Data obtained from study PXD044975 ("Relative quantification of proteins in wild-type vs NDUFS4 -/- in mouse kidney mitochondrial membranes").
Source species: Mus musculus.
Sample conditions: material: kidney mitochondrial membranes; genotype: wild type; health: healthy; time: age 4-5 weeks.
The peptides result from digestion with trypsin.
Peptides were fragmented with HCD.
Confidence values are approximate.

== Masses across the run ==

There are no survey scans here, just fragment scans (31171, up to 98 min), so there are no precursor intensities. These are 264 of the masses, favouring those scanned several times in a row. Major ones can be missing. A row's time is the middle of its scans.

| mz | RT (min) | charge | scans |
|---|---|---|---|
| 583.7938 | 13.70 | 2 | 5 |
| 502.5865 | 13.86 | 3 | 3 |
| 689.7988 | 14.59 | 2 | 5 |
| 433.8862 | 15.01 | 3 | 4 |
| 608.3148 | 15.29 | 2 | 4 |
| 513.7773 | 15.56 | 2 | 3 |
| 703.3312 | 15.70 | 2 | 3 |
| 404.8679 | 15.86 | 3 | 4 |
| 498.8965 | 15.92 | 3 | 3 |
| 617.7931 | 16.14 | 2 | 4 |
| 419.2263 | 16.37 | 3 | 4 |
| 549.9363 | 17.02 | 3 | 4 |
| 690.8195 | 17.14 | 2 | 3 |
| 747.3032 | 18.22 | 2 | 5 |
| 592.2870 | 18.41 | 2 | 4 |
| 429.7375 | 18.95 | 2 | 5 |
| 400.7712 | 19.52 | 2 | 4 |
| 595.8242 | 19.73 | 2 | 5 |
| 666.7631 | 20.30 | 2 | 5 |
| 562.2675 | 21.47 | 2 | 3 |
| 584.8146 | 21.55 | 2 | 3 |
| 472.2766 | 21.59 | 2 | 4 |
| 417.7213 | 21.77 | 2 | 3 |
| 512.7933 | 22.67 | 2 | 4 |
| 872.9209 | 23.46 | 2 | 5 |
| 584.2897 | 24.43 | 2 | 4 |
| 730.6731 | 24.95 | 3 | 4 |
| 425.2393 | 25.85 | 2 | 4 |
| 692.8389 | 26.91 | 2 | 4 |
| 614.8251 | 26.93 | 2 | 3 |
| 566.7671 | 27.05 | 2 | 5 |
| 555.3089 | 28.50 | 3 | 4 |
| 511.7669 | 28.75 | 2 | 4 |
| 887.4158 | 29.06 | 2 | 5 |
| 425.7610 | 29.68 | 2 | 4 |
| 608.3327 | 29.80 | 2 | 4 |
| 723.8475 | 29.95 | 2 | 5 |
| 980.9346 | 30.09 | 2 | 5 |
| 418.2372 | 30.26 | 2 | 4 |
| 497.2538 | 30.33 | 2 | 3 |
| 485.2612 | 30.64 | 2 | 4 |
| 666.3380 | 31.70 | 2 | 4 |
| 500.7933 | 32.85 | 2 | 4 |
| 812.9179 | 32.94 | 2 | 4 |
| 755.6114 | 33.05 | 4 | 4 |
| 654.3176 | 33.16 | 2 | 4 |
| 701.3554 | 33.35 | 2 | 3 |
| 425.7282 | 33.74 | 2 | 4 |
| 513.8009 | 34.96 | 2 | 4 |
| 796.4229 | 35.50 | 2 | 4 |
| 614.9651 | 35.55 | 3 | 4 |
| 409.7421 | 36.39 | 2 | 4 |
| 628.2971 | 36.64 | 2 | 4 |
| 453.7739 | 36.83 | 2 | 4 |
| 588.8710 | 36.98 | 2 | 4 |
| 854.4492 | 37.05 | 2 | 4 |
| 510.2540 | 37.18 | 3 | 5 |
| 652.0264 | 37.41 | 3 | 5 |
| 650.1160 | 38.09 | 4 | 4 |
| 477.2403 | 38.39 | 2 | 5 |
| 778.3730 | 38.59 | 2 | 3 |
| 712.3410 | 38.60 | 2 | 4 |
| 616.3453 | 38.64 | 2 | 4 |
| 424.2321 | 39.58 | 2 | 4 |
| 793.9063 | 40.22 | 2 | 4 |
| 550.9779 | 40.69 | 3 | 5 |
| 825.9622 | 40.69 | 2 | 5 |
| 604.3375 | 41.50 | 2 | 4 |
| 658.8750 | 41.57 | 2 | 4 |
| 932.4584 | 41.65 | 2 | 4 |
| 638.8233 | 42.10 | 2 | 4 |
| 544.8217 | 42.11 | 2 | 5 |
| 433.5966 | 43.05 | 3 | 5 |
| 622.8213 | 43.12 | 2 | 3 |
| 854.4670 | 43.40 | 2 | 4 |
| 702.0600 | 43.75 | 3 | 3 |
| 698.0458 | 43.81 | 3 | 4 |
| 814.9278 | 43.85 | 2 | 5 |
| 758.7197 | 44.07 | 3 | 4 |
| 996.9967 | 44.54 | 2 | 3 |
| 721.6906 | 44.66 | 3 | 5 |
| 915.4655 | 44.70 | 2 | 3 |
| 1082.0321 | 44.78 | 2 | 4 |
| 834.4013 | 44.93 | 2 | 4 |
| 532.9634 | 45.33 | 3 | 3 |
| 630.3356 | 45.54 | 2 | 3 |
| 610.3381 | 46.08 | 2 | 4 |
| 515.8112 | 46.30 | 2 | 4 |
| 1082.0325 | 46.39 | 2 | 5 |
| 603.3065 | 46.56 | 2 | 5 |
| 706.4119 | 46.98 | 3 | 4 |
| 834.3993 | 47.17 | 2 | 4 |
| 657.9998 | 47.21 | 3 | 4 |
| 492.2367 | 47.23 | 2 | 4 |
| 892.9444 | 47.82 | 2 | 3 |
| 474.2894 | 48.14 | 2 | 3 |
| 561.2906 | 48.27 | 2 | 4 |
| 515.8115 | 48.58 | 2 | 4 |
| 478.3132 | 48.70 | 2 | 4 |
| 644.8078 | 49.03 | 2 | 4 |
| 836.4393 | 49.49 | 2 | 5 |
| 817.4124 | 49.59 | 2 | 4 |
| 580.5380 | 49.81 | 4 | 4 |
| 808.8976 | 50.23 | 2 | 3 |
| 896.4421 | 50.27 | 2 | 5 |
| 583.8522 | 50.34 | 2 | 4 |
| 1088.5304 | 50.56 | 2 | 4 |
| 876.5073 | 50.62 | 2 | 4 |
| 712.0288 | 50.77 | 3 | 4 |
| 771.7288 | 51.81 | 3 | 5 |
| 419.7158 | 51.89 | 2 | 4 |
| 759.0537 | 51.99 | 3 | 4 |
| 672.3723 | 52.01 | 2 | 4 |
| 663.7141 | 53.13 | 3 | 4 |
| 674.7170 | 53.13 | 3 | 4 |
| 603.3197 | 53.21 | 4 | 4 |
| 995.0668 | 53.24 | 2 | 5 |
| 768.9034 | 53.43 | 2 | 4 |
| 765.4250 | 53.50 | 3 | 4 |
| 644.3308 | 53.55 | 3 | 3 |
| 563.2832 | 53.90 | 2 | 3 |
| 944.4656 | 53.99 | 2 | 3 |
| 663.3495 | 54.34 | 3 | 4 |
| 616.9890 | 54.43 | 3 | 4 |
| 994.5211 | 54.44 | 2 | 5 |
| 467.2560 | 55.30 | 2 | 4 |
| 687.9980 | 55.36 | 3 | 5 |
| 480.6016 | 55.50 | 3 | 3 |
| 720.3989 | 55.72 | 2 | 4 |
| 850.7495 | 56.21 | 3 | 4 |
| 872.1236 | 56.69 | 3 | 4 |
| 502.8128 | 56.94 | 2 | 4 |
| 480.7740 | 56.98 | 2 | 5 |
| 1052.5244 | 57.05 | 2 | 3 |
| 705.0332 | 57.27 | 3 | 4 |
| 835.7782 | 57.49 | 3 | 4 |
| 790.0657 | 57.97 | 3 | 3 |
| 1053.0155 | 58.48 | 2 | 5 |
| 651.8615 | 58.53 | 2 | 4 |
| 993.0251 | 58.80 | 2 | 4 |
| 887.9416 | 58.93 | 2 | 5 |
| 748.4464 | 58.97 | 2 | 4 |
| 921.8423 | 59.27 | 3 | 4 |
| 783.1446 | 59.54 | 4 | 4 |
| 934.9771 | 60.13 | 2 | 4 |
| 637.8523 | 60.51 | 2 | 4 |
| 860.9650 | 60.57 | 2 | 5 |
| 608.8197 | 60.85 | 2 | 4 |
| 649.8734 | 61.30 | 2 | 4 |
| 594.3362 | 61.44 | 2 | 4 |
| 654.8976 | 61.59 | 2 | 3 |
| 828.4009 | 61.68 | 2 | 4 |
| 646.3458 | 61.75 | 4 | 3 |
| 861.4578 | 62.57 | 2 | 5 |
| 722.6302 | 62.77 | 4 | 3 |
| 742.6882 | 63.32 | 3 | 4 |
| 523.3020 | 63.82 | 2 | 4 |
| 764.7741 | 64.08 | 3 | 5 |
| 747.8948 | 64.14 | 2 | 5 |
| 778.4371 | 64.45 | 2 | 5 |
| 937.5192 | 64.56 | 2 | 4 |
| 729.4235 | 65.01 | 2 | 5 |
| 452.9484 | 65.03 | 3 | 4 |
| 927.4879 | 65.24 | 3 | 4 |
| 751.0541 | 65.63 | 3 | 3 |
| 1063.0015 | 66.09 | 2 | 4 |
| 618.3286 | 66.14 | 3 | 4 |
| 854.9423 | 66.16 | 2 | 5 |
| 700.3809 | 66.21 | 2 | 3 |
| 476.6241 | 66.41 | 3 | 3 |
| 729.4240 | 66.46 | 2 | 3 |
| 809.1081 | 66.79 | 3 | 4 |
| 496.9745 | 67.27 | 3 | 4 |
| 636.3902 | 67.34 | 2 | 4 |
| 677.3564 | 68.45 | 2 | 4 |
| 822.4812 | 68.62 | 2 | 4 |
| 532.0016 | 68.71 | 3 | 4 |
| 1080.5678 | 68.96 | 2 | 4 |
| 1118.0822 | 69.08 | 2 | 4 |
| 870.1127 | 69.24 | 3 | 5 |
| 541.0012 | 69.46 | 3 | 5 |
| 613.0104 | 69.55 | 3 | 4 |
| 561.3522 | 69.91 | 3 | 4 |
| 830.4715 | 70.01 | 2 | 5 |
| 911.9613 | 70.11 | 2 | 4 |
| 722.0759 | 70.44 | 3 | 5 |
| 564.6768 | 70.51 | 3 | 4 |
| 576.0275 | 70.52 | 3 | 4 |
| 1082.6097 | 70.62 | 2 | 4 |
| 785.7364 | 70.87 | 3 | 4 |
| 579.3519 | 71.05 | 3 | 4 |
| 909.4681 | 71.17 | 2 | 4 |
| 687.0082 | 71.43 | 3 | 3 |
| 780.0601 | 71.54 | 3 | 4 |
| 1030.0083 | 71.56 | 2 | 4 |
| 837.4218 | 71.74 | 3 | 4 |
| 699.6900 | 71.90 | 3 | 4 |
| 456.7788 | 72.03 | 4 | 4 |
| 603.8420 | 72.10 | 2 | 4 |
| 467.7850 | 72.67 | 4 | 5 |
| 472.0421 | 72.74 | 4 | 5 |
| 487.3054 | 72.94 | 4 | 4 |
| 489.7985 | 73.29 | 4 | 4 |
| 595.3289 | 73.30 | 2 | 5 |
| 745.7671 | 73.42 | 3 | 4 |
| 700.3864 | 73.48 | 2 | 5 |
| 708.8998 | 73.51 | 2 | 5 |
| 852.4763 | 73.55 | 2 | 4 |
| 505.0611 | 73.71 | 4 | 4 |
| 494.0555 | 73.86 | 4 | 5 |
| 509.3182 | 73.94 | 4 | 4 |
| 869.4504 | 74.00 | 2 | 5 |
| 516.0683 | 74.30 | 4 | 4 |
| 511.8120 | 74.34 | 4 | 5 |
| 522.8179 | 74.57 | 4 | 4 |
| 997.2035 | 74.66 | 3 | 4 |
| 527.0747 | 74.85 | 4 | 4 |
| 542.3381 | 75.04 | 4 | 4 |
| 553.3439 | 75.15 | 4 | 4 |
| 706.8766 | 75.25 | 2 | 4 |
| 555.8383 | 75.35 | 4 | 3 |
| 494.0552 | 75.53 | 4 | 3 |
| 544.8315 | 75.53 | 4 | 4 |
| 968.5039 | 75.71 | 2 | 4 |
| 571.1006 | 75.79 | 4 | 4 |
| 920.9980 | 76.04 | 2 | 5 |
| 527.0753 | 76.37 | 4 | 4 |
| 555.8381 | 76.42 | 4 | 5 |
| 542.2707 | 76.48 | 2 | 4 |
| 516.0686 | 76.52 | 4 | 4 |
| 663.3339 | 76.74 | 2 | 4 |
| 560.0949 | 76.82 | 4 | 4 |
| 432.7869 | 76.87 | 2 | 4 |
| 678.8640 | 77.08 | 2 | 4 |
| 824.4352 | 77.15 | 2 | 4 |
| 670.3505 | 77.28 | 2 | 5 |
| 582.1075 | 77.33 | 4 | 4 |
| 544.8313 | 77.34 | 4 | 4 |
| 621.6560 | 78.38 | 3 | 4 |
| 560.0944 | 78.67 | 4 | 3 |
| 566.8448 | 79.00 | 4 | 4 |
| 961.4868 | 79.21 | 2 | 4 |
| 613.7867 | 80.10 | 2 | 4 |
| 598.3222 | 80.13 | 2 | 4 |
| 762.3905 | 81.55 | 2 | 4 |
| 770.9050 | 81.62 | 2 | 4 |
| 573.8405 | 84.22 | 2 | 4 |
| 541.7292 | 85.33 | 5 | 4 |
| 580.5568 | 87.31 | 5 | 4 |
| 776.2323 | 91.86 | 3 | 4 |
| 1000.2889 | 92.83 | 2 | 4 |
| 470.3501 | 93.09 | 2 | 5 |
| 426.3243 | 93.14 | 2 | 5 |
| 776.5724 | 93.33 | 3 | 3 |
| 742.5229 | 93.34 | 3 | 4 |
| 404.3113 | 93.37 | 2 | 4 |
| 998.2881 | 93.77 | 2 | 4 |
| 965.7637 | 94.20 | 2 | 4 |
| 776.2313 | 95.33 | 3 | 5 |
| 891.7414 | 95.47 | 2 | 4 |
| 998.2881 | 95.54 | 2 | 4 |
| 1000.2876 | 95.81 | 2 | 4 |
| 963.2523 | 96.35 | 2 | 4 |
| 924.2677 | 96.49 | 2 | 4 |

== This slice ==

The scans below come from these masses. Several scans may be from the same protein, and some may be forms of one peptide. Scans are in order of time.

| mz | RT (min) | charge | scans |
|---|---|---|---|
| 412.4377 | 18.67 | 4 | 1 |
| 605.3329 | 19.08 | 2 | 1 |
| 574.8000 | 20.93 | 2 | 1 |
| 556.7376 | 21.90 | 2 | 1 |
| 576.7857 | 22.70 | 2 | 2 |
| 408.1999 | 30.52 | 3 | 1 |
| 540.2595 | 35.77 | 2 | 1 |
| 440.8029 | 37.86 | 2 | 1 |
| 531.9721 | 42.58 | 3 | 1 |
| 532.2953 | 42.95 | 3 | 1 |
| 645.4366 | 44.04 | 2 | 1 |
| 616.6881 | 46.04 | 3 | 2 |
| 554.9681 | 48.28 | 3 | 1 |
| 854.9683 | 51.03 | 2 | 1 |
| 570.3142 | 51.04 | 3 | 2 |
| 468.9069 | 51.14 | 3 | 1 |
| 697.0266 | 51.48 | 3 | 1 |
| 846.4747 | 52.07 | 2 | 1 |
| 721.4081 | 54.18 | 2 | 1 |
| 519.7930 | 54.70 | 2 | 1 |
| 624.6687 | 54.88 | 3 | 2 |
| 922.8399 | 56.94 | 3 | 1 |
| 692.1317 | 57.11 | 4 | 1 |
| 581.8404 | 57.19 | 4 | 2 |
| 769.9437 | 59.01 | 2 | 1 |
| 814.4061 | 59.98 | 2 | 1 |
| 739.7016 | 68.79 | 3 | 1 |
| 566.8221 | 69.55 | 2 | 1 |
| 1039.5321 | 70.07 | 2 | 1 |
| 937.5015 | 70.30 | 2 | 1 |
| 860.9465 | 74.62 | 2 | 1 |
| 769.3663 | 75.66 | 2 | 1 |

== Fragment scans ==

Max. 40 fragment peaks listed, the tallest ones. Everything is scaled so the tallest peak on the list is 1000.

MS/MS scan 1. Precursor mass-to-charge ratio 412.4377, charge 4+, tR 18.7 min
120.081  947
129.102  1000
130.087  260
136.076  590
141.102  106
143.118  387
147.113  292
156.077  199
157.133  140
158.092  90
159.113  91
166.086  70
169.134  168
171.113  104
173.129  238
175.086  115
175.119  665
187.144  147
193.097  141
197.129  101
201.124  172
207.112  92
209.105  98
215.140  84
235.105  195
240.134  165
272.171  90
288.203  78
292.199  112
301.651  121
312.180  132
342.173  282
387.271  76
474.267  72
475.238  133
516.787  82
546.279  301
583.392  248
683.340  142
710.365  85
Peak labels:
m/z 175.119: y1 +R
m/z 312.180: y2 +H
m/z 475.238: y3 +Y
m/z 546.279: y4 +A
m/z 683.340: y5 +H
m/z 342.173: y5++
m/z 158.092: y1-NH3
m/z 235.105: a2
m/z 209.105: HA internal
m/z 120.081: imm F
m/z 136.076: imm Y
Proposed sequence: DFREDDSVHAYHR
Estimated confidence: probable

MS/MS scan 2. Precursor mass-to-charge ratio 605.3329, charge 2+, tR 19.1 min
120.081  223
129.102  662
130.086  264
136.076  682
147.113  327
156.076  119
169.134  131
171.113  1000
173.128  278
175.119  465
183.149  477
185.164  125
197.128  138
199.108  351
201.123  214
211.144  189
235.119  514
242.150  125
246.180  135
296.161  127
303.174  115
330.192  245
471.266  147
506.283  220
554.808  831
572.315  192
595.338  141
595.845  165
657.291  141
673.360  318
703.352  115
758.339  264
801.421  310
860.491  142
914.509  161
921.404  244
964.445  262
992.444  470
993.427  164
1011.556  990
Peak labels:
m/z 175.119: y1 +R
m/z 471.266: y5
m/z 572.315: y6 +T
m/z 673.360: y7 +T
m/z 801.421: y8 +Q
m/z 914.509: y9 +L
m/z 1011.556: y10 +P
m/z 506.283: y10++
m/z 554.808: y11++ +P
m/z 199.108: b2 +TP
m/z 296.161: b3 +P
m/z 171.113: a2
m/z 183.149: PL-CO internal
m/z 211.144: PL internal
m/z 242.150: LQ internal
Proposed sequence: TPPLQTTGPAAR
Estimated confidence: secure

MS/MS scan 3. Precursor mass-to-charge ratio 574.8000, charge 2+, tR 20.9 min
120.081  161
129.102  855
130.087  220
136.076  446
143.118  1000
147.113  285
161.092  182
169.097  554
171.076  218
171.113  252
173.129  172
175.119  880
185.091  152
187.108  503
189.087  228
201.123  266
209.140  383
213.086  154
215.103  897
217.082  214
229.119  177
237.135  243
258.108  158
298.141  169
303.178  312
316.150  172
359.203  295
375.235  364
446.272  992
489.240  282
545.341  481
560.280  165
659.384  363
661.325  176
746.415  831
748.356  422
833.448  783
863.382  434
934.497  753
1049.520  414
Peak labels:
m/z 175.119: y1 +R
m/z 375.235: y3 +SI
m/z 446.272: y4 +A
m/z 545.341: y5 +V
m/z 659.384: y6 +N
m/z 746.415: y7 +S
m/z 833.448: y8 +S
m/z 934.497: y9 +T
m/z 1049.520: y10 +D
m/z 215.103: b2 +VD
m/z 316.150: b3 +T
m/z 298.141: b3-H2O
m/z 187.108: a2
m/z 143.118: VA-CO internal
m/z 161.092: TS-CO internal
m/z 171.076: TS-H2O internal
m/z 171.113: VA internal
m/z 173.129: SI-CO internal
m/z 189.087: TS internal
m/z 201.123: SI internal
m/z 217.082: DT internal
Proposed sequence: VDTSSNVASIR
Estimated confidence: secure

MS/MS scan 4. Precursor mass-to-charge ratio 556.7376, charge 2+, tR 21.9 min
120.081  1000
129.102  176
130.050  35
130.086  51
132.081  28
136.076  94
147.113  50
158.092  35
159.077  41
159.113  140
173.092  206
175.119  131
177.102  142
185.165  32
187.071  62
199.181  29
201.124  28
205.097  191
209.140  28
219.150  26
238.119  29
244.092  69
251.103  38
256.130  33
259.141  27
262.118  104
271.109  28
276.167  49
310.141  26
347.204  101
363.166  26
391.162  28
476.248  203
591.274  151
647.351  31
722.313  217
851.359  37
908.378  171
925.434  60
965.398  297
Peak labels:
m/z 175.119: y1 +R
m/z 276.167: y2 +T
m/z 347.204: y3 +A
m/z 476.248: y4 +E
m/z 591.274: y5 +D
m/z 722.313: y6 +M
m/z 851.359: y7 +E
m/z 908.378: y8 +G
m/z 965.398: y9 +G
m/z 205.097: b2 +FG
m/z 262.118: b3 +G
m/z 391.162: b4 +E
m/z 158.092: y1-NH3
m/z 259.141: y2-NH3
m/z 177.102: a2
m/z 363.166: a4
m/z 159.077: GE-CO internal
m/z 173.092: AT internal
m/z 187.071: GE internal
m/z 244.092: GGE internal
m/z 120.081: imm F
Proposed sequence: FGGEMDEATR
Estimated confidence: secure

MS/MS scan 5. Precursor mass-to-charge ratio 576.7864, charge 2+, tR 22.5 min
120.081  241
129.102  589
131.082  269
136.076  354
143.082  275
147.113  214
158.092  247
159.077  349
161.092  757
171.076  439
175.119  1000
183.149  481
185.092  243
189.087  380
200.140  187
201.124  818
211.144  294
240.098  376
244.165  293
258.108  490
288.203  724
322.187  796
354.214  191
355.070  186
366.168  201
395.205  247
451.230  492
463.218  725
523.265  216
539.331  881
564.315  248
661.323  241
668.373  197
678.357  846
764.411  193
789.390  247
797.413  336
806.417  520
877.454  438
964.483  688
Peak labels:
m/z 175.119: y1 +R
m/z 322.187: y2 +F
m/z 451.230: y3 +E
m/z 564.315: y4 +I
m/z 678.357: y5 +N
m/z 806.417: y6 +Q
m/z 877.454: y7 +A
m/z 964.483: y8 +S
m/z 189.087: b2 +TS
m/z 158.092: y1-NH3
m/z 789.390: y6-NH3
m/z 171.076: b2-H2O
m/z 258.108: b3-H2O
m/z 161.092: a2
m/z 131.082: SA-CO internal
m/z 159.077: SA internal
m/z 120.081: imm F
Proposed sequence: TSSAQNIEFR
Estimated confidence: secure

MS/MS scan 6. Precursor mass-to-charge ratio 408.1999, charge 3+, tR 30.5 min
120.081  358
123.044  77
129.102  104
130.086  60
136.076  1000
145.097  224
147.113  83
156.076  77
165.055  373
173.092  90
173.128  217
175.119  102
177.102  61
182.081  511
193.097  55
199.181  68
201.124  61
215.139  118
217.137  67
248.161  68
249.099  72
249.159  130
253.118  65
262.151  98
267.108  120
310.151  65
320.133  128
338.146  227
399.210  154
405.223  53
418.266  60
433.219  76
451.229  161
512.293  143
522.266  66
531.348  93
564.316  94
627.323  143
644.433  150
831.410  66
Peak labels:
m/z 175.119: y1 +R
m/z 262.151: y2 +S
m/z 399.210: y3 +H
m/z 512.293: y4 +I
m/z 627.323: y5 +D
m/z 831.410: y7 +GF
m/z 249.159: a2
m/z 120.081: imm F
m/z 136.076: imm Y
Proposed sequence: IYDGFDIHSR
Estimated confidence: secure

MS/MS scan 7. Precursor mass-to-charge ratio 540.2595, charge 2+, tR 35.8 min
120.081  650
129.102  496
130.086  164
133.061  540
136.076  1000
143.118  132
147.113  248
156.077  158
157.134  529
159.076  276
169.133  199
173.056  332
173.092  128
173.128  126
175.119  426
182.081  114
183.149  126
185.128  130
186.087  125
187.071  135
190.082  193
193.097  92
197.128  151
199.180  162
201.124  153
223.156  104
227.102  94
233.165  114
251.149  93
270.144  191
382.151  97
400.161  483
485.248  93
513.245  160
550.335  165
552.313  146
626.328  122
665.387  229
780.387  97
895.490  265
Peak labels:
m/z 133.061: y1 +N
m/z 190.082: y2 +G
m/z 400.161: b3 +FDH
m/z 513.245: b4 +I
m/z 626.328: b5 +L
m/z 173.056: y2-NH3
m/z 382.151: b3-H2O
m/z 485.248: a4
m/z 120.081: imm F
m/z 136.076: imm Y
Proposed sequence: FDHILYTGN
Estimated confidence: secure

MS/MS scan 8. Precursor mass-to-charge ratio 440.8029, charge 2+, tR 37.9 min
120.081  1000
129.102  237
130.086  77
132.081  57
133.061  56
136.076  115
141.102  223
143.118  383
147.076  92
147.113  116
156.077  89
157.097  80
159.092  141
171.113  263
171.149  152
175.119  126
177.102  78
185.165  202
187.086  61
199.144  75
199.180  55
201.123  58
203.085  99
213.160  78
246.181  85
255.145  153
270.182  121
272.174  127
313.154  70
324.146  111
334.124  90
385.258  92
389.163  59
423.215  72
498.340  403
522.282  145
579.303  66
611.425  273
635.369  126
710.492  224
Peak labels:
m/z 175.119: y1 +R
m/z 272.174: y2 +P
m/z 385.258: y3 +L
m/z 498.340: y4 +I
m/z 611.425: y5 +I
m/z 710.492: y6 +V
m/z 171.113: b2 +AV
m/z 270.182: b3 +V
m/z 255.145: y2-NH3
m/z 143.118: a2
Proposed sequence: AVVIILPR
Estimated confidence: secure

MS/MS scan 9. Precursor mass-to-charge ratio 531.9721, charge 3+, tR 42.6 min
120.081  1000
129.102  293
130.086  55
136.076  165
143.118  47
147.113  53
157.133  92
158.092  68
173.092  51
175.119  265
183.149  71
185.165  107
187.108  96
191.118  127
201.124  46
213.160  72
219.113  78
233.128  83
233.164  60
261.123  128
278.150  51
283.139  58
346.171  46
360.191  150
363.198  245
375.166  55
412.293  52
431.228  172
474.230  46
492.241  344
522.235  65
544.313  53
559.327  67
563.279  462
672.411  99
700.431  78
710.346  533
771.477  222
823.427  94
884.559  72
Peak labels:
m/z 175.119: y1 +R
m/z 363.198: y3 +ST
m/z 492.241: y4 +E
m/z 563.279: y5 +A
m/z 710.346: y6 +F
m/z 823.427: y7 +I
m/z 213.160: b2 +VL
m/z 771.477: b7
m/z 884.559: b8 +I
m/z 158.092: y1-NH3
m/z 346.171: y3-NH3
m/z 474.230: y4-H2O
m/z 185.165: a2
m/z 191.118: FA-CO internal
m/z 219.113: FA internal
m/z 233.128: PY-CO internal
m/z 261.123: PY internal
m/z 360.191: PYV internal
m/z 431.228: PYVA internal
m/z 544.313: PYVAI internal
m/z 120.081: imm F
m/z 136.076: imm Y
Proposed sequence: VLKPYVAIFAESTR
Estimated confidence: secure

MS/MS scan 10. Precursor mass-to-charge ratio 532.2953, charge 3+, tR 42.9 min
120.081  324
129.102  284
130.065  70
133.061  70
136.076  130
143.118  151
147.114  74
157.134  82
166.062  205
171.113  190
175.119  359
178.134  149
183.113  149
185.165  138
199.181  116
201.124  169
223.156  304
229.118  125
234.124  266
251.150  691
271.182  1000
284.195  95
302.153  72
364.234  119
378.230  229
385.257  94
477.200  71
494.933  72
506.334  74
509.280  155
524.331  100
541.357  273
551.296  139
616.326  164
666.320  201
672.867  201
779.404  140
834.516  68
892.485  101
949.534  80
Peak labels:
m/z 175.119: y1 +R
m/z 541.357: y4 +PLR
m/z 271.182: y4++
m/z 378.230: y6++ +VD
m/z 509.280: y8++ +FD
m/z 616.326: y10++ +VD
m/z 672.867: y11++ +I
m/z 251.150: b2 +LH
m/z 364.234: b3 +I
m/z 524.331: y4-NH3
m/z 223.156: a2
m/z 477.200: VDFD internal
m/z 120.081: imm F
Proposed sequence: LHIVDFDVDPLRR
Estimated confidence: secure

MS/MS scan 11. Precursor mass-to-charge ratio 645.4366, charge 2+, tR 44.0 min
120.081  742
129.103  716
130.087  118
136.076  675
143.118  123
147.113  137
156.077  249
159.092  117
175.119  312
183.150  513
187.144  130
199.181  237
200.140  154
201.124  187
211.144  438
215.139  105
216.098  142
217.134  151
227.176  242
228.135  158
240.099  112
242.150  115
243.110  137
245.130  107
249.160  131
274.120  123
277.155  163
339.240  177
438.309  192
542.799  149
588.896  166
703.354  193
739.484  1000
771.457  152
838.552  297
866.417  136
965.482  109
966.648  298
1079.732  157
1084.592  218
Peak labels:
m/z 175.119: y1 +R
m/z 739.484: y6
m/z 838.552: y7 +V
m/z 966.648: y8 +K
m/z 1079.732: y9 +I
m/z 588.896: y10++ +P
m/z 211.144: b2 +IP
m/z 183.150: a2
m/z 339.240: PIK internal
m/z 438.309: PIKV internal
Proposed sequence: IPIKVPQLILR
Estimated confidence: secure

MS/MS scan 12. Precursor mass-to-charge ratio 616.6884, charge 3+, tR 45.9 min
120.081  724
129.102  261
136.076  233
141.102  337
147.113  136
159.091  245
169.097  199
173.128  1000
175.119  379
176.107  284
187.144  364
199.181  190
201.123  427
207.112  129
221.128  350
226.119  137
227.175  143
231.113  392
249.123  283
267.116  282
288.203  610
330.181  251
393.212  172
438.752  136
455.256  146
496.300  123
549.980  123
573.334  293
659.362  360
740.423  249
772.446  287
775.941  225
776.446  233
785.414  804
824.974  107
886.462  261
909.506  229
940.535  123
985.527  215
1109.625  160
Peak labels:
m/z 175.119: y1 +R
m/z 496.300: y4 +ALH
m/z 659.362: y5 +Y
m/z 330.181: y5++
m/z 772.446: y6 +I
m/z 909.506: y7 +H
m/z 455.256: y7++
m/z 1109.625: y9 +SL
m/z 740.423: y13++
m/z 775.941: y14++ +A
m/z 549.980: y15+++ +P
m/z 201.123: b2 +SL
m/z 173.128: a2
m/z 226.119: PAG internal
m/z 136.076: imm Y
m/z 776.446: y14++ 13C
Proposed sequence: SLPAGSLISLHIYALHR
Estimated confidence: secure

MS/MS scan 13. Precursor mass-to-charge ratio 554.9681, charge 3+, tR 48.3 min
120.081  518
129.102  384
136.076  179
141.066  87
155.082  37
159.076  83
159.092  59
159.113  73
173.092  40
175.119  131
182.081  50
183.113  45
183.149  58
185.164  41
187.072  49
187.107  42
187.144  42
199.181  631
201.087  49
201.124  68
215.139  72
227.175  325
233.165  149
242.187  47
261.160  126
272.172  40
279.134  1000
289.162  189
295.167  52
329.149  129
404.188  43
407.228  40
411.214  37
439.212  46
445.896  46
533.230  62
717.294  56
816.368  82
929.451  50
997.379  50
Peak labels:
m/z 182.081: y1 +Y
m/z 279.134: y2 +P
m/z 407.228: y3 +K
m/z 445.896: y11+++
m/z 227.175: b2 +LL
m/z 199.181: a2
m/z 155.082: PG internal
m/z 187.144: LT-CO internal
m/z 215.139: LT internal
m/z 242.187: LK internal
m/z 439.212: PGFH internal
m/z 717.294: PGFHYD internal
m/z 120.081: imm F
m/z 136.076: imm Y
Proposed sequence: LLTPGFHYDVLKPY
Estimated confidence: outside chance

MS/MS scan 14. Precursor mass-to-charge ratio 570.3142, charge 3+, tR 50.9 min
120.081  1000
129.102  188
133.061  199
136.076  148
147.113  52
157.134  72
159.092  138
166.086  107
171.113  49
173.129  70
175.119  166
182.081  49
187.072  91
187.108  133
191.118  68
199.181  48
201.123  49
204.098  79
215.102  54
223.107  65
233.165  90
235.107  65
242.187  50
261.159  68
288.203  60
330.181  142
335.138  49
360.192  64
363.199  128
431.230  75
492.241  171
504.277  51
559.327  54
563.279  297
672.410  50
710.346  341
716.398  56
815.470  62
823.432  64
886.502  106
Against scan 9, the neutral mass is about 115.03 Da heavier. The peaks in common include scan 9's y1, y3, y4, y5, y6 and y7. Shifted by that mass: scan 9's b7 to 886.502 (b8 here).
Peak labels:
m/z 175.119: y1 +R
m/z 363.199: y3 +ST
m/z 492.241: y4 +E
m/z 563.279: y5 +A
m/z 710.346: y6 +F
m/z 823.432: y7 +I
m/z 215.102: b2 +DV
m/z 716.398: b6
m/z 815.470: b7 +V
m/z 886.502: b8 +A
m/z 187.108: a2
m/z 171.113: VA internal
m/z 233.165: IF-CO internal
m/z 242.187: LK internal
m/z 261.159: IF internal
m/z 360.192: PYV internal
m/z 431.230: PYVA internal
m/z 120.081: imm F
m/z 136.076: imm Y
Proposed sequence: DVLKPYVAIFAESTR
Estimated confidence: secure

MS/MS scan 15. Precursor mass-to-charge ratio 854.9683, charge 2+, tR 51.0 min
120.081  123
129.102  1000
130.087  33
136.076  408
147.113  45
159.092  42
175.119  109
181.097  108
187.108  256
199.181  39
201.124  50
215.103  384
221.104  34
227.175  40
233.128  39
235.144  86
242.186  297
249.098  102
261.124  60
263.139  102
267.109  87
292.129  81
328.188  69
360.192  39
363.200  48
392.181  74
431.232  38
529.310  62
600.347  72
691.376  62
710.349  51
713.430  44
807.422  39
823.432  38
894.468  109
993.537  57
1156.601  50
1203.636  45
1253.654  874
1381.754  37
Same neutral mass as scan 14, in a different charge state and at about the same time. The peaks in common include that scan's b2, y1, y3, y6 and y7.
Peak labels:
m/z 175.119: y1 +R
m/z 363.200: y3 +ST
m/z 710.349: y6 +FAE
m/z 823.432: y7 +I
m/z 894.468: y8 +A
m/z 993.537: y9 +V
m/z 1156.601: y10 +Y
m/z 1253.654: y11 +P
m/z 1381.754: y12 +K
m/z 691.376: y12++
m/z 215.103: b2 +DV
m/z 328.188: b3 +L
m/z 600.347: b11-H2O++
m/z 187.108: a2
m/z 233.128: PY-CO internal
m/z 235.144: YV-CO internal
m/z 242.186: LK internal
m/z 261.124: PY internal
m/z 263.139: YV internal
m/z 360.192: PYV internal
m/z 431.232: PYVA internal
m/z 120.081: imm F
m/z 136.076: imm Y
Proposed sequence: DVLKPYVAIFAESTR
Estimated confidence: secure

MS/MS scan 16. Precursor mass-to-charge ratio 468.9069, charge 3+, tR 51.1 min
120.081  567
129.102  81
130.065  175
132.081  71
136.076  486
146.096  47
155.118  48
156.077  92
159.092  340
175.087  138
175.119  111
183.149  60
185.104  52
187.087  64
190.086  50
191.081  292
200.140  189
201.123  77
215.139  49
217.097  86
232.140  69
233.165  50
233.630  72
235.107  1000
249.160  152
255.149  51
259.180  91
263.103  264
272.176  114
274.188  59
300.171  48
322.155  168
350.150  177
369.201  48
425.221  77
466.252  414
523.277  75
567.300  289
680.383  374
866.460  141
Peak labels:
m/z 175.119: y1 +R
m/z 232.140: y2 +G
m/z 369.201: y3 +H
m/z 185.104: y3++
m/z 466.252: y4 +P
m/z 233.630: y4++
m/z 567.300: y5 +T
m/z 680.383: y6 +L
m/z 866.460: y7 +W
m/z 263.103: b2 +DF
m/z 425.221: y7-NH3++
m/z 235.107: a2
m/z 215.139: LT internal
m/z 272.176: WL-CO internal
m/z 300.171: WL internal
m/z 322.155: YW-CO internal
m/z 350.150: YW internal
m/z 120.081: imm F
m/z 136.076: imm Y
m/z 159.092: imm W
Proposed sequence: DFIYWLTPHGR
Estimated confidence: secure

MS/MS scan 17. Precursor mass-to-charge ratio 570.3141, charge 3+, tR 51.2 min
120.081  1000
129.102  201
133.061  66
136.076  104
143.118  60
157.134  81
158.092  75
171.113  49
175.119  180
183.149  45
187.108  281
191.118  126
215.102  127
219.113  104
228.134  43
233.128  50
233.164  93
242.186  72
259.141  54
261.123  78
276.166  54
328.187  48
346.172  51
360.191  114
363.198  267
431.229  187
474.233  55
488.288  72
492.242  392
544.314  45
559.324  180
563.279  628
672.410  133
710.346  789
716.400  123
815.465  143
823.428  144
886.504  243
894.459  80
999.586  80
The same precursor as scan 14 and at about the same time. Shared peaks include scan 14's b7, b8, y1, y3, y4, y5, y6 and y7.
Peak labels:
m/z 175.119: y1 +R
m/z 276.166: y2 +T
m/z 363.198: y3 +S
m/z 492.242: y4 +E
m/z 563.279: y5 +A
m/z 710.346: y6 +F
m/z 823.428: y7 +I
m/z 894.459: y8 +A
m/z 215.102: b2 +DV
m/z 328.187: b3 +L
m/z 716.400: b6 +KPY
m/z 815.465: b7 +V
m/z 886.504: b8 +A
m/z 999.586: b9 +I
m/z 158.092: y1-NH3
m/z 259.141: y2-NH3
m/z 346.172: y3-NH3
m/z 474.233: y4-H2O
m/z 187.108: a2
m/z 143.118: VA-CO internal
m/z 171.113: VA internal
m/z 191.118: FA-CO internal
m/z 219.113: FA internal
m/z 233.128: PY-CO internal
m/z 242.186: LK internal
m/z 261.123: PY internal
m/z 360.191: PYV internal
m/z 431.229: PYVA internal
m/z 488.288: KPYV internal
m/z 544.314: PYVAI internal
m/z 120.081: imm F
m/z 136.076: imm Y
Proposed sequence: DVLKPYVAIFAESTR
Estimated confidence: secure

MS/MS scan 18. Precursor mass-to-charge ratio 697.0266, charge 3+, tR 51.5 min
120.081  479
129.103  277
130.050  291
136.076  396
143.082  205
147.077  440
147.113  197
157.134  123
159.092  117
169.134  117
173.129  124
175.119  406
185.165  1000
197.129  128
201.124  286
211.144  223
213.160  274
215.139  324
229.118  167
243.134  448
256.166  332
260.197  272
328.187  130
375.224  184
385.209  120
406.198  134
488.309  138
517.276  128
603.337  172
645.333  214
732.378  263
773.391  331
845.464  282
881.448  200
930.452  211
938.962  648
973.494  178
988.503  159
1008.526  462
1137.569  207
Peak labels:
m/z 175.119: y1 +R
m/z 517.276: y4 +NVE
m/z 645.333: y5 +Q
m/z 773.391: y6 +Q
m/z 881.448: y14++
m/z 938.962: y15++ +D
m/z 213.160: b2 +LV
m/z 328.187: b3 +D
m/z 988.503: b8
m/z 930.452: y15-NH3++
m/z 185.165: a2
m/z 173.129: SL-CO internal
m/z 201.124: SL internal
m/z 215.139: LE-CO internal
m/z 229.118: DL internal
m/z 243.134: LE internal
m/z 120.081: imm F
Proposed sequence: LVDLERDFQSLQQNVER
Estimated confidence: secure

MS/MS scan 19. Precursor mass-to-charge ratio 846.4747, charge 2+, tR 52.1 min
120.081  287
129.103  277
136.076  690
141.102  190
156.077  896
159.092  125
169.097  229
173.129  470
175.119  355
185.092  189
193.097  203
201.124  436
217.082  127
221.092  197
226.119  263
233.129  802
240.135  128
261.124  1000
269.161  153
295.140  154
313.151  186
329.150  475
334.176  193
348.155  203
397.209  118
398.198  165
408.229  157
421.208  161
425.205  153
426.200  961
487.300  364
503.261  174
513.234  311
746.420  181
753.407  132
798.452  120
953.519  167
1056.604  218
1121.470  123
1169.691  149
Compared with scan 12, this peptide measures about 156.11 Da lighter. The peaks in common include that scan's b2. Moved by the same mass: scan 12's y5 to 503.261 (y4 here), y7 to 753.407 (y6 here), y9 to 953.519 (y8 here).
Peak labels:
m/z 156.077: y1 +H
m/z 269.161: y2 +L
m/z 503.261: y4 +YA
m/z 753.407: y6 +HI
m/z 953.519: y8 +SL
m/z 746.420: y14++
m/z 201.124: b2 +SL
m/z 408.229: b5-H2O
m/z 173.129: a2
m/z 226.119: PAG internal
m/z 313.151: PAGS internal
m/z 136.076: imm Y
Proposed sequence: SLPAGSLISLHIYALH
Estimated confidence: favoured

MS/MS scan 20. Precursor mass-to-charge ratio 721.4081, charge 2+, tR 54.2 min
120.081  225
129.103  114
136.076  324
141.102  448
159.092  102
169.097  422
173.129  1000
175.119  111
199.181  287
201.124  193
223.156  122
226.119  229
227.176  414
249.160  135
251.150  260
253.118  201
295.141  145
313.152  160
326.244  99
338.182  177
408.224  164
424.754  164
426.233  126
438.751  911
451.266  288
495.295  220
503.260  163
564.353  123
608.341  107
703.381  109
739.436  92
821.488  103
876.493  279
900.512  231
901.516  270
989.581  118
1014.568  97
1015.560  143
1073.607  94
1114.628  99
Against scan 12, the neutral mass is about 406.24 Da lighter. Recurring here: scan 12's b2. Shifted by that mass: scan 12's y5 to 253.118 (y2 here), y7 to 503.260 (y4 here), y9 to 703.381 (y6 here).
Peak labels:
m/z 253.118: y2 +YA
m/z 503.260: y4 +HI
m/z 703.381: y6 +SL
m/z 1073.607: y10
m/z 201.124: b2 +SL
m/z 426.233: b5 +PAG
m/z 739.436: b8 +SLI
m/z 408.224: b5-H2O
m/z 608.341: b7-H2O
m/z 173.129: a2
m/z 226.119: PAG internal
m/z 313.152: PAGS internal
m/z 338.182: SLH internal
m/z 451.266: ISLH internal
m/z 136.076: imm Y
Proposed sequence: SLPAGSLISLHIYA
Estimated confidence: probable

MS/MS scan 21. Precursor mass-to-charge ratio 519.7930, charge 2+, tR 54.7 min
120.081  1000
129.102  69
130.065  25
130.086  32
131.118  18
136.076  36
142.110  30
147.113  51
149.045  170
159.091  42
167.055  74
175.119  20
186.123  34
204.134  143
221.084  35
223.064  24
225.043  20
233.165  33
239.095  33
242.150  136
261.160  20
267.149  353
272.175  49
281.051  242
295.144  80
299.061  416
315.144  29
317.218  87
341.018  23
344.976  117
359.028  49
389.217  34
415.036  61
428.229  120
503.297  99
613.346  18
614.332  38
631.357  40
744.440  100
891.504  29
Peak labels:
m/z 147.113: y1 +K
m/z 204.134: y2 +G
m/z 317.218: y3 +I
m/z 503.297: y4 +W
m/z 631.357: y5 +Q
m/z 744.440: y6 +L
m/z 891.504: y7 +F
m/z 295.144: b2 +FF
m/z 129.102: y1-H2O
m/z 130.086: y1-NH3
m/z 186.123: y2-H2O
m/z 614.332: y5-NH3
m/z 267.149: a2
m/z 233.165: FL-CO internal
m/z 242.150: LQ internal
m/z 261.160: FL internal
m/z 315.144: QW internal
m/z 389.217: FLQ internal
m/z 428.229: LQW internal
m/z 120.081: imm F
m/z 159.091: imm W
Proposed sequence: FFLQWIGK
Estimated confidence: secure

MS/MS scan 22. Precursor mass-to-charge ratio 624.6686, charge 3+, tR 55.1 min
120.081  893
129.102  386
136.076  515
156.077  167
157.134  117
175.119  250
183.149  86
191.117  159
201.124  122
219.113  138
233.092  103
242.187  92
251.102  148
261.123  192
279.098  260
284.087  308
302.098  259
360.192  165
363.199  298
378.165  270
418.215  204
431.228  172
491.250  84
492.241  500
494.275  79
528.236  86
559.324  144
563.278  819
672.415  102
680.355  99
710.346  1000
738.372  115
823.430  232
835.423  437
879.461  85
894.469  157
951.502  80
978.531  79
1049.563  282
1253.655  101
Compared with scan 15, this peptide measures about 163.06 Da heavier. The peaks in common include scan 15's y1, y3, y6, y7, y8 and y11. Moved by the same mass: that scan's b2 to 378.165 (b3 here), b3 to 491.250 (b4 here).
Peak labels:
m/z 175.119: y1 +R
m/z 363.199: y3 +ST
m/z 492.241: y4 +E
m/z 563.278: y5 +A
m/z 710.346: y6 +F
m/z 823.430: y7 +I
m/z 894.469: y8 +A
m/z 1253.655: y11 +PYV
m/z 279.098: b2 +YD
m/z 378.165: b3 +V
m/z 491.250: b4 +L
m/z 879.461: b7 +KPY
m/z 978.531: b8 +V
m/z 1049.563: b9 +A
m/z 431.228: b7-H2O++
m/z 251.102: a2
m/z 191.117: FA-CO internal
m/z 219.113: FA internal
m/z 242.187: LK internal
m/z 261.123: PY internal
m/z 360.192: PYV internal
m/z 120.081: imm F
m/z 136.076: imm Y
Proposed sequence: YDVLKPYVAIFAESTR
Estimated confidence: secure

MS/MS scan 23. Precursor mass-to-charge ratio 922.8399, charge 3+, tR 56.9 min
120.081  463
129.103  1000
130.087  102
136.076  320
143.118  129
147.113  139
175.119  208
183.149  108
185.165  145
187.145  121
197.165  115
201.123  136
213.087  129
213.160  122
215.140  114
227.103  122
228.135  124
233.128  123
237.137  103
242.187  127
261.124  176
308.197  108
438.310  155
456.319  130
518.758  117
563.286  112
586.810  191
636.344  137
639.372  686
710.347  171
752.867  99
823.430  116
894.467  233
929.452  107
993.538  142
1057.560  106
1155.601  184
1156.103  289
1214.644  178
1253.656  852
Peak labels:
m/z 175.119: y1 +R
m/z 710.347: y6
m/z 823.430: y7 +I
m/z 894.467: y8 +A
m/z 993.538: y9 +V
m/z 1253.656: y11 +PY
m/z 1155.601: y20++
m/z 242.187: b2 +KL
m/z 456.319: b4 +LT
m/z 586.810: b10++
m/z 636.344: b11++ +V
m/z 438.310: b4-H2O
m/z 185.165: VL-CO internal
m/z 187.145: LT-CO internal
m/z 213.160: VL internal
m/z 215.140: LT internal
m/z 233.128: PY-CO internal
m/z 261.124: PY internal
m/z 120.081: imm F
m/z 136.076: imm Y
m/z 1156.103: y20++ 13C
Proposed sequence: KLLTPGFHYDVLKPYVAIFAESTR at M+1
Estimated confidence: probable

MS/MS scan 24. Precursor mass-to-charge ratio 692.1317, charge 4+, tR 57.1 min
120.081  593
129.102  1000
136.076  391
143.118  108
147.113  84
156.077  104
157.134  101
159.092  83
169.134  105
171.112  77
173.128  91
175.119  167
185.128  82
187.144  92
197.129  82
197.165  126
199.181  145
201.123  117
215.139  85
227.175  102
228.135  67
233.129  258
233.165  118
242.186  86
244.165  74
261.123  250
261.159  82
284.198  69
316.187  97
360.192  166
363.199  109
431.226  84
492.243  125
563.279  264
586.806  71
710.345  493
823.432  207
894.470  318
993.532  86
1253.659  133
Relative to scan 22, this peptide measures about 893.51 Da heavier. Recurring here: scan 22's y1, y3, y4, y5, y6, y7, y8 and y11.
Peak labels:
m/z 175.119: y1 +R
m/z 363.199: y3 +ST
m/z 492.243: y4 +E
m/z 563.279: y5 +A
m/z 710.345: y6 +F
m/z 823.432: y7 +I
m/z 894.470: y8 +A
m/z 993.532: y9 +V
m/z 1253.659: y11 +PY
m/z 242.186: b2 +KL
m/z 586.806: b10++
m/z 169.134: b3-H2O++
m/z 143.118: VA-CO internal
m/z 157.134: AI-CO internal
m/z 171.112: VA internal
m/z 185.128: AI internal
m/z 187.144: LT-CO internal
m/z 197.129: LT-H2O internal
m/z 199.181: LL-CO internal
m/z 215.139: LT internal
m/z 227.175: LL internal
m/z 233.129: PY-CO internal
m/z 233.165: IF-CO internal
m/z 261.123: PY internal
m/z 261.159: IF internal
m/z 284.198: VAI internal
m/z 360.192: PYV internal
m/z 431.226: PYVA internal
m/z 120.081: imm F
m/z 136.076: imm Y
Proposed sequence: KLLTPGFHYDVLKPYVAIFAESTR
Estimated confidence: probable

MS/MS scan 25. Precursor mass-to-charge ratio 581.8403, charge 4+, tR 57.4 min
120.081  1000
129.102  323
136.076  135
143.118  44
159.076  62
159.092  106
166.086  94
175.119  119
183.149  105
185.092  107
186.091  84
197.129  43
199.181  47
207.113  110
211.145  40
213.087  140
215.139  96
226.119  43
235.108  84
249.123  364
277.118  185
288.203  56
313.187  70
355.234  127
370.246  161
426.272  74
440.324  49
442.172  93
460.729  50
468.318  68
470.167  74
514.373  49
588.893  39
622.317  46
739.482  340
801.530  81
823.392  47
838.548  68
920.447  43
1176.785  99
Relative to scan 11, this peptide measures about 1034.47 Da heavier. The peaks in common include that scan's y1, y6, y7 and y10++.
Peak labels:
m/z 175.119: y1 +R
m/z 288.203: y2 +L
m/z 514.373: y4 +LI
m/z 739.482: y6 +PQ
m/z 370.246: y6++
m/z 838.548: y7 +V
m/z 1176.785: y10 +PIK
m/z 588.893: y10++
m/z 801.530: y14++
m/z 277.118: b2 +FE
m/z 249.123: a2
m/z 183.149: IP-CO internal
m/z 185.092: SP internal
m/z 197.129: VP internal
m/z 207.113: FS-CO internal
m/z 211.145: IP internal
m/z 213.087: PD internal
m/z 226.119: PQ internal
m/z 235.108: FS internal
m/z 313.187: PSK internal
m/z 355.234: QLI internal
m/z 426.272: PSKI internal
m/z 468.318: QLIL internal
m/z 120.081: imm F
Proposed sequence: FEFSPDPSKIPIKVPQLILR
Estimated confidence: probable

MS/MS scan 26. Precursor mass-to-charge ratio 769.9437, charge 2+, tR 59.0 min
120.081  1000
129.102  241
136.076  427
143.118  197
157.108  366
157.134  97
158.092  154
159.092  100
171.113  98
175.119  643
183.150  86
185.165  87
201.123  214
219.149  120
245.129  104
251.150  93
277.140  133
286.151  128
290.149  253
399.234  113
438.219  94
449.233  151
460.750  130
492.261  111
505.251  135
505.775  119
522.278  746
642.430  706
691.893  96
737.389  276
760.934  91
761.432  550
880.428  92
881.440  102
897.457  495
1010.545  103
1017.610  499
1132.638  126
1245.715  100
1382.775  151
Peak labels:
m/z 175.119: y1 +R
m/z 642.430: y6
m/z 1017.610: y9 +FLD
m/z 1132.638: y10 +D
m/z 1245.715: y11 +L
m/z 1382.775: y12 +H
m/z 691.893: y12++
m/z 522.278: b4
m/z 897.457: b7 +FLD
m/z 449.233: b7++
m/z 1010.545: b8 +I
m/z 505.775: b8++
m/z 157.108: y1-H2O
m/z 158.092: y1-NH3
m/z 286.151: y3-NH3
m/z 399.234: y4-NH3
m/z 277.140: b2-NH3
m/z 505.251: b4-NH3
m/z 880.428: b7-NH3
m/z 760.934: prec-H2O++
m/z 761.432: prec-NH3++
m/z 143.118: LG-CO internal
m/z 171.113: LG internal
m/z 251.150: HL internal
m/z 120.081: imm F
Proposed sequence: RHLDFLDILLGAR
Estimated confidence: secure

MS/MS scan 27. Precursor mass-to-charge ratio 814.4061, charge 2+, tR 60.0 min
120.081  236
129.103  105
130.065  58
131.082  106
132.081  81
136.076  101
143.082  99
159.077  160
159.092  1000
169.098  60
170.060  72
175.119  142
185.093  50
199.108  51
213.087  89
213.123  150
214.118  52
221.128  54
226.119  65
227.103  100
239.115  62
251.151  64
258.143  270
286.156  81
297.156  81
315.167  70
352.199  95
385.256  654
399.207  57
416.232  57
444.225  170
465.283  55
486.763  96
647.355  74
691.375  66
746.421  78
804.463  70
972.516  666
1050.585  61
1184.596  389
Peak labels:
m/z 175.119: y1 +R
m/z 385.256: y3 +PL
m/z 647.355: y5 +FD
m/z 746.421: y6 +V
m/z 972.516: y8 +PE
m/z 486.763: y8++
m/z 1184.596: y10 +PD
m/z 159.077: b2 +SA
m/z 258.143: b3 +V
m/z 444.225: b4 +W
m/z 131.082: a2
m/z 416.232: a4
m/z 185.093: PD-CO internal
m/z 199.108: PE-CO internal
m/z 213.087: PD internal
m/z 227.103: PE internal
m/z 286.156: VW internal
m/z 120.081: imm F
m/z 159.092: imm W
Proposed sequence: SAVWPDPEVFDPLR
Estimated confidence: secure

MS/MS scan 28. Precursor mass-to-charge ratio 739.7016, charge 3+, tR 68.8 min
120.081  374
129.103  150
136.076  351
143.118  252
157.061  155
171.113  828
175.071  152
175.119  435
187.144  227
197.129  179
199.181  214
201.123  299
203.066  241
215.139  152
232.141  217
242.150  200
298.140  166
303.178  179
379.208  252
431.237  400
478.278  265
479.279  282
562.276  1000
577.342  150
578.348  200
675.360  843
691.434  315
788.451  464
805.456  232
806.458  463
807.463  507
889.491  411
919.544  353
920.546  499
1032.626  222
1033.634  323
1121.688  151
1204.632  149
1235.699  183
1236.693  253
Peak labels:
m/z 175.119: y1 +R
m/z 303.178: y2 +Q
m/z 431.237: y3 +Q
m/z 562.276: y4 +M
m/z 675.360: y5 +L
m/z 788.451: y6 +L
m/z 889.491: y7 +T
m/z 1204.632: y10 +SDL
m/z 203.066: b2 +SD
m/z 175.071: a2
m/z 136.076: imm Y
Proposed sequence: SDNSYYLAVSDLTLLMQQR
Estimated confidence: secure

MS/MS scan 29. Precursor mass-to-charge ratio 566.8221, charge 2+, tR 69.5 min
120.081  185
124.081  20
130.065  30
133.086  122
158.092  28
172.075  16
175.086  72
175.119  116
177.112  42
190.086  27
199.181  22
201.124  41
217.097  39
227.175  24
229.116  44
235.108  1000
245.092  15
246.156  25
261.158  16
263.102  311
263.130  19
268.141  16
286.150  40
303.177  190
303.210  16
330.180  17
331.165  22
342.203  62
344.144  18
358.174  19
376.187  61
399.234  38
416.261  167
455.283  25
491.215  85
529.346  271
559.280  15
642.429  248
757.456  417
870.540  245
Relative to scan 26, this peptide measures about 406.24 Da lighter. Recurring here: that scan's y1 and y6. Shifted by that mass: that scan's b7 to 491.215 (b4 here).
Peak labels:
m/z 175.119: y1 +R
m/z 246.156: y2 +A
m/z 303.177: y3 +G
m/z 416.261: y4 +L
m/z 529.346: y5 +L
m/z 642.429: y6 +I
m/z 757.456: y7 +D
m/z 870.540: y8 +L
m/z 263.102: b2 +DF
m/z 376.187: b3 +L
m/z 491.215: b4 +D
m/z 158.092: y1-NH3
m/z 286.150: y3-NH3
m/z 399.234: y4-NH3
m/z 245.092: b2-H2O
m/z 358.174: b3-H2O
m/z 235.108: a2
m/z 199.181: IL-CO internal
m/z 201.124: LD-CO internal
m/z 227.175: IL internal
m/z 229.116: LD internal
m/z 261.158: FL internal
m/z 342.203: LDI internal
m/z 455.283: LDIL internal
m/z 120.081: imm F
Proposed sequence: DFLDILLGAR
Estimated confidence: secure

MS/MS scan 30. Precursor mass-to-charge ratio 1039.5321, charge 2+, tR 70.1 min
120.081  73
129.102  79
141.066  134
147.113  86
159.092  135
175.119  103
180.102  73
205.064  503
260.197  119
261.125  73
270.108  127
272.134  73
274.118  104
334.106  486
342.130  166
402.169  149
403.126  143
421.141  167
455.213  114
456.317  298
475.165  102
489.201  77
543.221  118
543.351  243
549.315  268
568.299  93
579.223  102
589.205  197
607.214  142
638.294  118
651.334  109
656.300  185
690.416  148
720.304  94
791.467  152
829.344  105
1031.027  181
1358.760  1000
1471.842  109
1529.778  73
Peak labels:
m/z 147.113: y1 +K
m/z 260.197: y2 +L
m/z 456.317: y4 +PV
m/z 543.351: y5 +S
m/z 690.416: y6 +F
m/z 791.467: y7 +T
m/z 1358.760: y12
m/z 1471.842: y13 +I
m/z 205.064: b2 +M[Oxidation]G
m/z 334.106: b3 +E
m/z 421.141: b4 +S
m/z 607.214: b5 +W
m/z 720.304: b6 +I
m/z 129.102: y1-H2O
m/z 141.066: b2-CH4SO
m/z 270.108: b3-CH4SO
m/z 403.126: b4-H2O
m/z 543.221: b5-CH4SO
m/z 589.205: b5-H2O
m/z 656.300: b6-CH4SO
m/z 579.223: a5
m/z 1031.027: prec-NH3++
m/z 274.118: SW internal
m/z 342.130: PED internal
m/z 455.213: IPED internal
m/z 568.299: PEDLL internal
m/z 120.081: imm F
m/z 159.092: imm W
Proposed sequence: M[Oxidation]GESWIPEDLLTFSPVLK
Estimated confidence: secure

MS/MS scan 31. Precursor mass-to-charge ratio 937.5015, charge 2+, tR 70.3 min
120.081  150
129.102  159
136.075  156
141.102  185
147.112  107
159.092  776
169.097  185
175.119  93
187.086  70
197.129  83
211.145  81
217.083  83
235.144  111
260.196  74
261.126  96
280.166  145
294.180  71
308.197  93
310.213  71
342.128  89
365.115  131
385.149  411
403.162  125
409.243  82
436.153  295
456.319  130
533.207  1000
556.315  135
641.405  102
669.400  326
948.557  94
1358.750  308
Against scan 30, this peptide measures about 204.06 Da lighter. Recurring here: scan 30's y1, y2, y4 and y12. Moved by the same mass: that scan's b4 to 217.083 (b2 here), b5 to 403.162 (b3 here).
Peak labels:
m/z 147.112: y1 +K
m/z 260.196: y2 +L
m/z 456.319: y4 +PV
m/z 1358.750: y12
m/z 217.083: b2 +ES
m/z 403.162: b3 +W
m/z 129.102: y1-H2O
m/z 385.149: b3-H2O
m/z 310.213: PVL internal
m/z 342.128: PED internal
m/z 120.081: imm F
m/z 159.092: imm W
Proposed sequence: ESWIPEDLLTFSPVLK
Estimated confidence: probable

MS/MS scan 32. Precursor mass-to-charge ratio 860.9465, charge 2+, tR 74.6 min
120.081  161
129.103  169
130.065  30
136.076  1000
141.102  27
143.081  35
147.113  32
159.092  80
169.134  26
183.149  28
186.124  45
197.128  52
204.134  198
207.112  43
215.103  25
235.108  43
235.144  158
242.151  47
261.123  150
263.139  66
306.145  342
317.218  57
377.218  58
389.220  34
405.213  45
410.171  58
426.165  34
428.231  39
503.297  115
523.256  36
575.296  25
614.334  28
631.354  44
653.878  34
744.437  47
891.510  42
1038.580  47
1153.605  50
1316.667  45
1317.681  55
Against scan 21, the neutral mass is about 682.31 Da heavier. Recurring here: scan 21's y1, y2, y3, y4, y5, y6 and y7.
Peak labels:
m/z 147.113: y1 +K
m/z 204.134: y2 +G
m/z 317.218: y3 +I
m/z 503.297: y4 +W
m/z 631.354: y5 +Q
m/z 744.437: y6 +L
m/z 891.510: y7 +F
m/z 1038.580: y8 +F
m/z 1153.605: y9 +D
m/z 1316.667: y10 +Y
m/z 143.081: b2 +AA
m/z 306.145: b3 +Y
m/z 405.213: b4 +V
m/z 129.103: y1-H2O
m/z 186.124: y2-H2O
m/z 614.334: y5-NH3
m/z 377.218: a4
m/z 207.112: AY-CO internal
m/z 235.108: AY internal
m/z 235.144: YV-CO internal
m/z 242.151: LQ internal
m/z 263.139: YV internal
m/z 389.220: FLQ internal
m/z 410.171: DFF internal
m/z 426.165: YDF internal
m/z 428.231: LQW internal
m/z 523.256: DFFL internal
m/z 575.296: FLQW internal
m/z 120.081: imm F
m/z 136.076: imm Y
m/z 159.092: imm W
m/z 1317.681: y10 13C
Proposed sequence: AAYVYDFFLQWIGK
Estimated confidence: probable

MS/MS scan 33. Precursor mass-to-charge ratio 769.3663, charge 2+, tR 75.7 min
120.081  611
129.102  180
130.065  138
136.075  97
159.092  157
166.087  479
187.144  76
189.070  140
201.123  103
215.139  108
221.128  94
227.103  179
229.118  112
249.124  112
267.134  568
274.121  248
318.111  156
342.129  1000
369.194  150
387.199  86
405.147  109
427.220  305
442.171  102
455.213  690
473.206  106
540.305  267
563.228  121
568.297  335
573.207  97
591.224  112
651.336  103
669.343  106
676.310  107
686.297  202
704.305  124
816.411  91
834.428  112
Peak labels:
m/z 166.087: y1 +F
m/z 267.134: y2 +T
m/z 834.428: y7
m/z 189.070: b2 +MG
m/z 318.111: b3 +E
m/z 405.147: b4 +S
m/z 591.224: b5 +W
m/z 704.305: b6 +I
m/z 249.124: y2-H2O
m/z 816.411: y7-H2O
m/z 573.207: b5-H2O
m/z 686.297: b6-H2O
m/z 563.228: a5
m/z 676.310: a6
m/z 342.129: PED internal
m/z 455.213: IPED internal
m/z 568.297: PEDLL internal
m/z 669.343: PEDLLT internal
m/z 120.081: imm F
m/z 159.092: imm W
Proposed sequence: MGESWIPEDLLTF
Estimated confidence: secure

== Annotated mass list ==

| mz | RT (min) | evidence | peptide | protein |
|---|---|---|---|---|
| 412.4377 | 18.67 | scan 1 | DFREDDSVHAYHR | Endog |
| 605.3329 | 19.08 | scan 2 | TPPLQTTGPAAR | Cubn |
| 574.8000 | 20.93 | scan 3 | VDTSSNVASIR | Cubn |
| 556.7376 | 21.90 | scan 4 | FGGEMDEATR | Aldh3a2 |
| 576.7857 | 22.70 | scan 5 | TSSAQNIEFR | Cubn |
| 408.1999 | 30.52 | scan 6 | IYDGFDIHSR | Cubn |
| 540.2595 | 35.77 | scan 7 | FDHILYTGN | Aldh3a2 |
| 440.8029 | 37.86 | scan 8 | AVVIILPR | Ncln |
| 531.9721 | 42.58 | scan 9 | VLKPYVAIFAESTR | Cyp4b1 |
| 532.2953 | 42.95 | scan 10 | LHIVDFDVDPLRR | Slc5a12 |
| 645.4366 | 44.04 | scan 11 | IPIKVPQLILR | Cyp4b1 |
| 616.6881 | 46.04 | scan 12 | SLPAGSLISLHIYALHR | Cyp4b1 |
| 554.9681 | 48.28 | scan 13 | LLTPGFHYDVLKPY (only a guess) | Cyp4b1, if the peptide is right |
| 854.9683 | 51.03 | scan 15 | DVLKPYVAIFAESTR | Cyp4b1 |
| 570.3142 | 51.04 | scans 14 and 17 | DVLKPYVAIFAESTR | Cyp4b1 |
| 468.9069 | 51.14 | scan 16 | DFIYWLTPHGR | Cyp4b1 |
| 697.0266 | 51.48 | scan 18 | LVDLERDFQSLQQNVER | Cubn |
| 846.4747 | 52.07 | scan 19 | SLPAGSLISLHIYALH (uncertain) | Cyp4b1, if the peptide is right |
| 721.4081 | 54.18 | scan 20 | SLPAGSLISLHIYA | Cyp4b1 |
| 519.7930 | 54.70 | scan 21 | FFLQWIGK | Cyp4b1 |
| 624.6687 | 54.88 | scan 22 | YDVLKPYVAIFAESTR | Cyp4b1 |
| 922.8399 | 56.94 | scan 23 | KLLTPGFHYDVLKPYVAIFAESTR at M+1 | Cyp4b1 |
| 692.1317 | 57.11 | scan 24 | KLLTPGFHYDVLKPYVAIFAESTR | Cyp4b1 |
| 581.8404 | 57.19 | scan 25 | FEFSPDPSKIPIKVPQLILR | Cyp4b1 |
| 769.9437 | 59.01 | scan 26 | RHLDFLDILLGAR | Cyp4b1 |
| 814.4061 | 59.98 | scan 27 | SAVWPDPEVFDPLR | Cyp4b1 |
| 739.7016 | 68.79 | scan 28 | SDNSYYLAVSDLTLLMQQR | Cyp4b1 |
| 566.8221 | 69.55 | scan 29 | DFLDILLGAR | Cyp4b1 |
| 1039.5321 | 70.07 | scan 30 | M[Oxidation]GESWIPEDLLTFSPVLK | Cox15 |
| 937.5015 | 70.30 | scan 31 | ESWIPEDLLTFSPVLK | Cox15 |
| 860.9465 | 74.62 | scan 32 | AAYVYDFFLQWIGK | Cyp4b1 |
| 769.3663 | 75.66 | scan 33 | MGESWIPEDLLTF | Cox15 |

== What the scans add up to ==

- Scans 2, 3, 5, 6 and 18: 5 peptides of Cubilin (Cubn, Q9JLB4). These scans cover residues 52-61, 114-130, 670-681, 1912-1921 and 2419-2429 of its 3623 residues.
- Scans 4 and 7: 2 peptides of Aldehyde dehydrogenase family 3 member A2 (Aldh3a2, P47740). These scans cover residues 178-186 and 302-311 of its 484 residues.
- Scans 9, 11, 12, 14, 15, 16, 17, 20, 21, 22, 23, 24, 25, 26, 27, 28, 29 and 32: 15 peptides of Cytochrome P450 4B1 (Cyp4b1, Q64462). These scans cover residues 111-124, 139-162, 207-225, 234-244, 281-293, 398-414, 416-429 and 474-493 of its 511 residues. Scans 13 and 19 may belong here too.
- Scans 30, 31 and 33: 3 peptides of Heme A synthase COX15 (Cox15, Q8BJ03). These scans cover residues 299-316 of its 413 residues.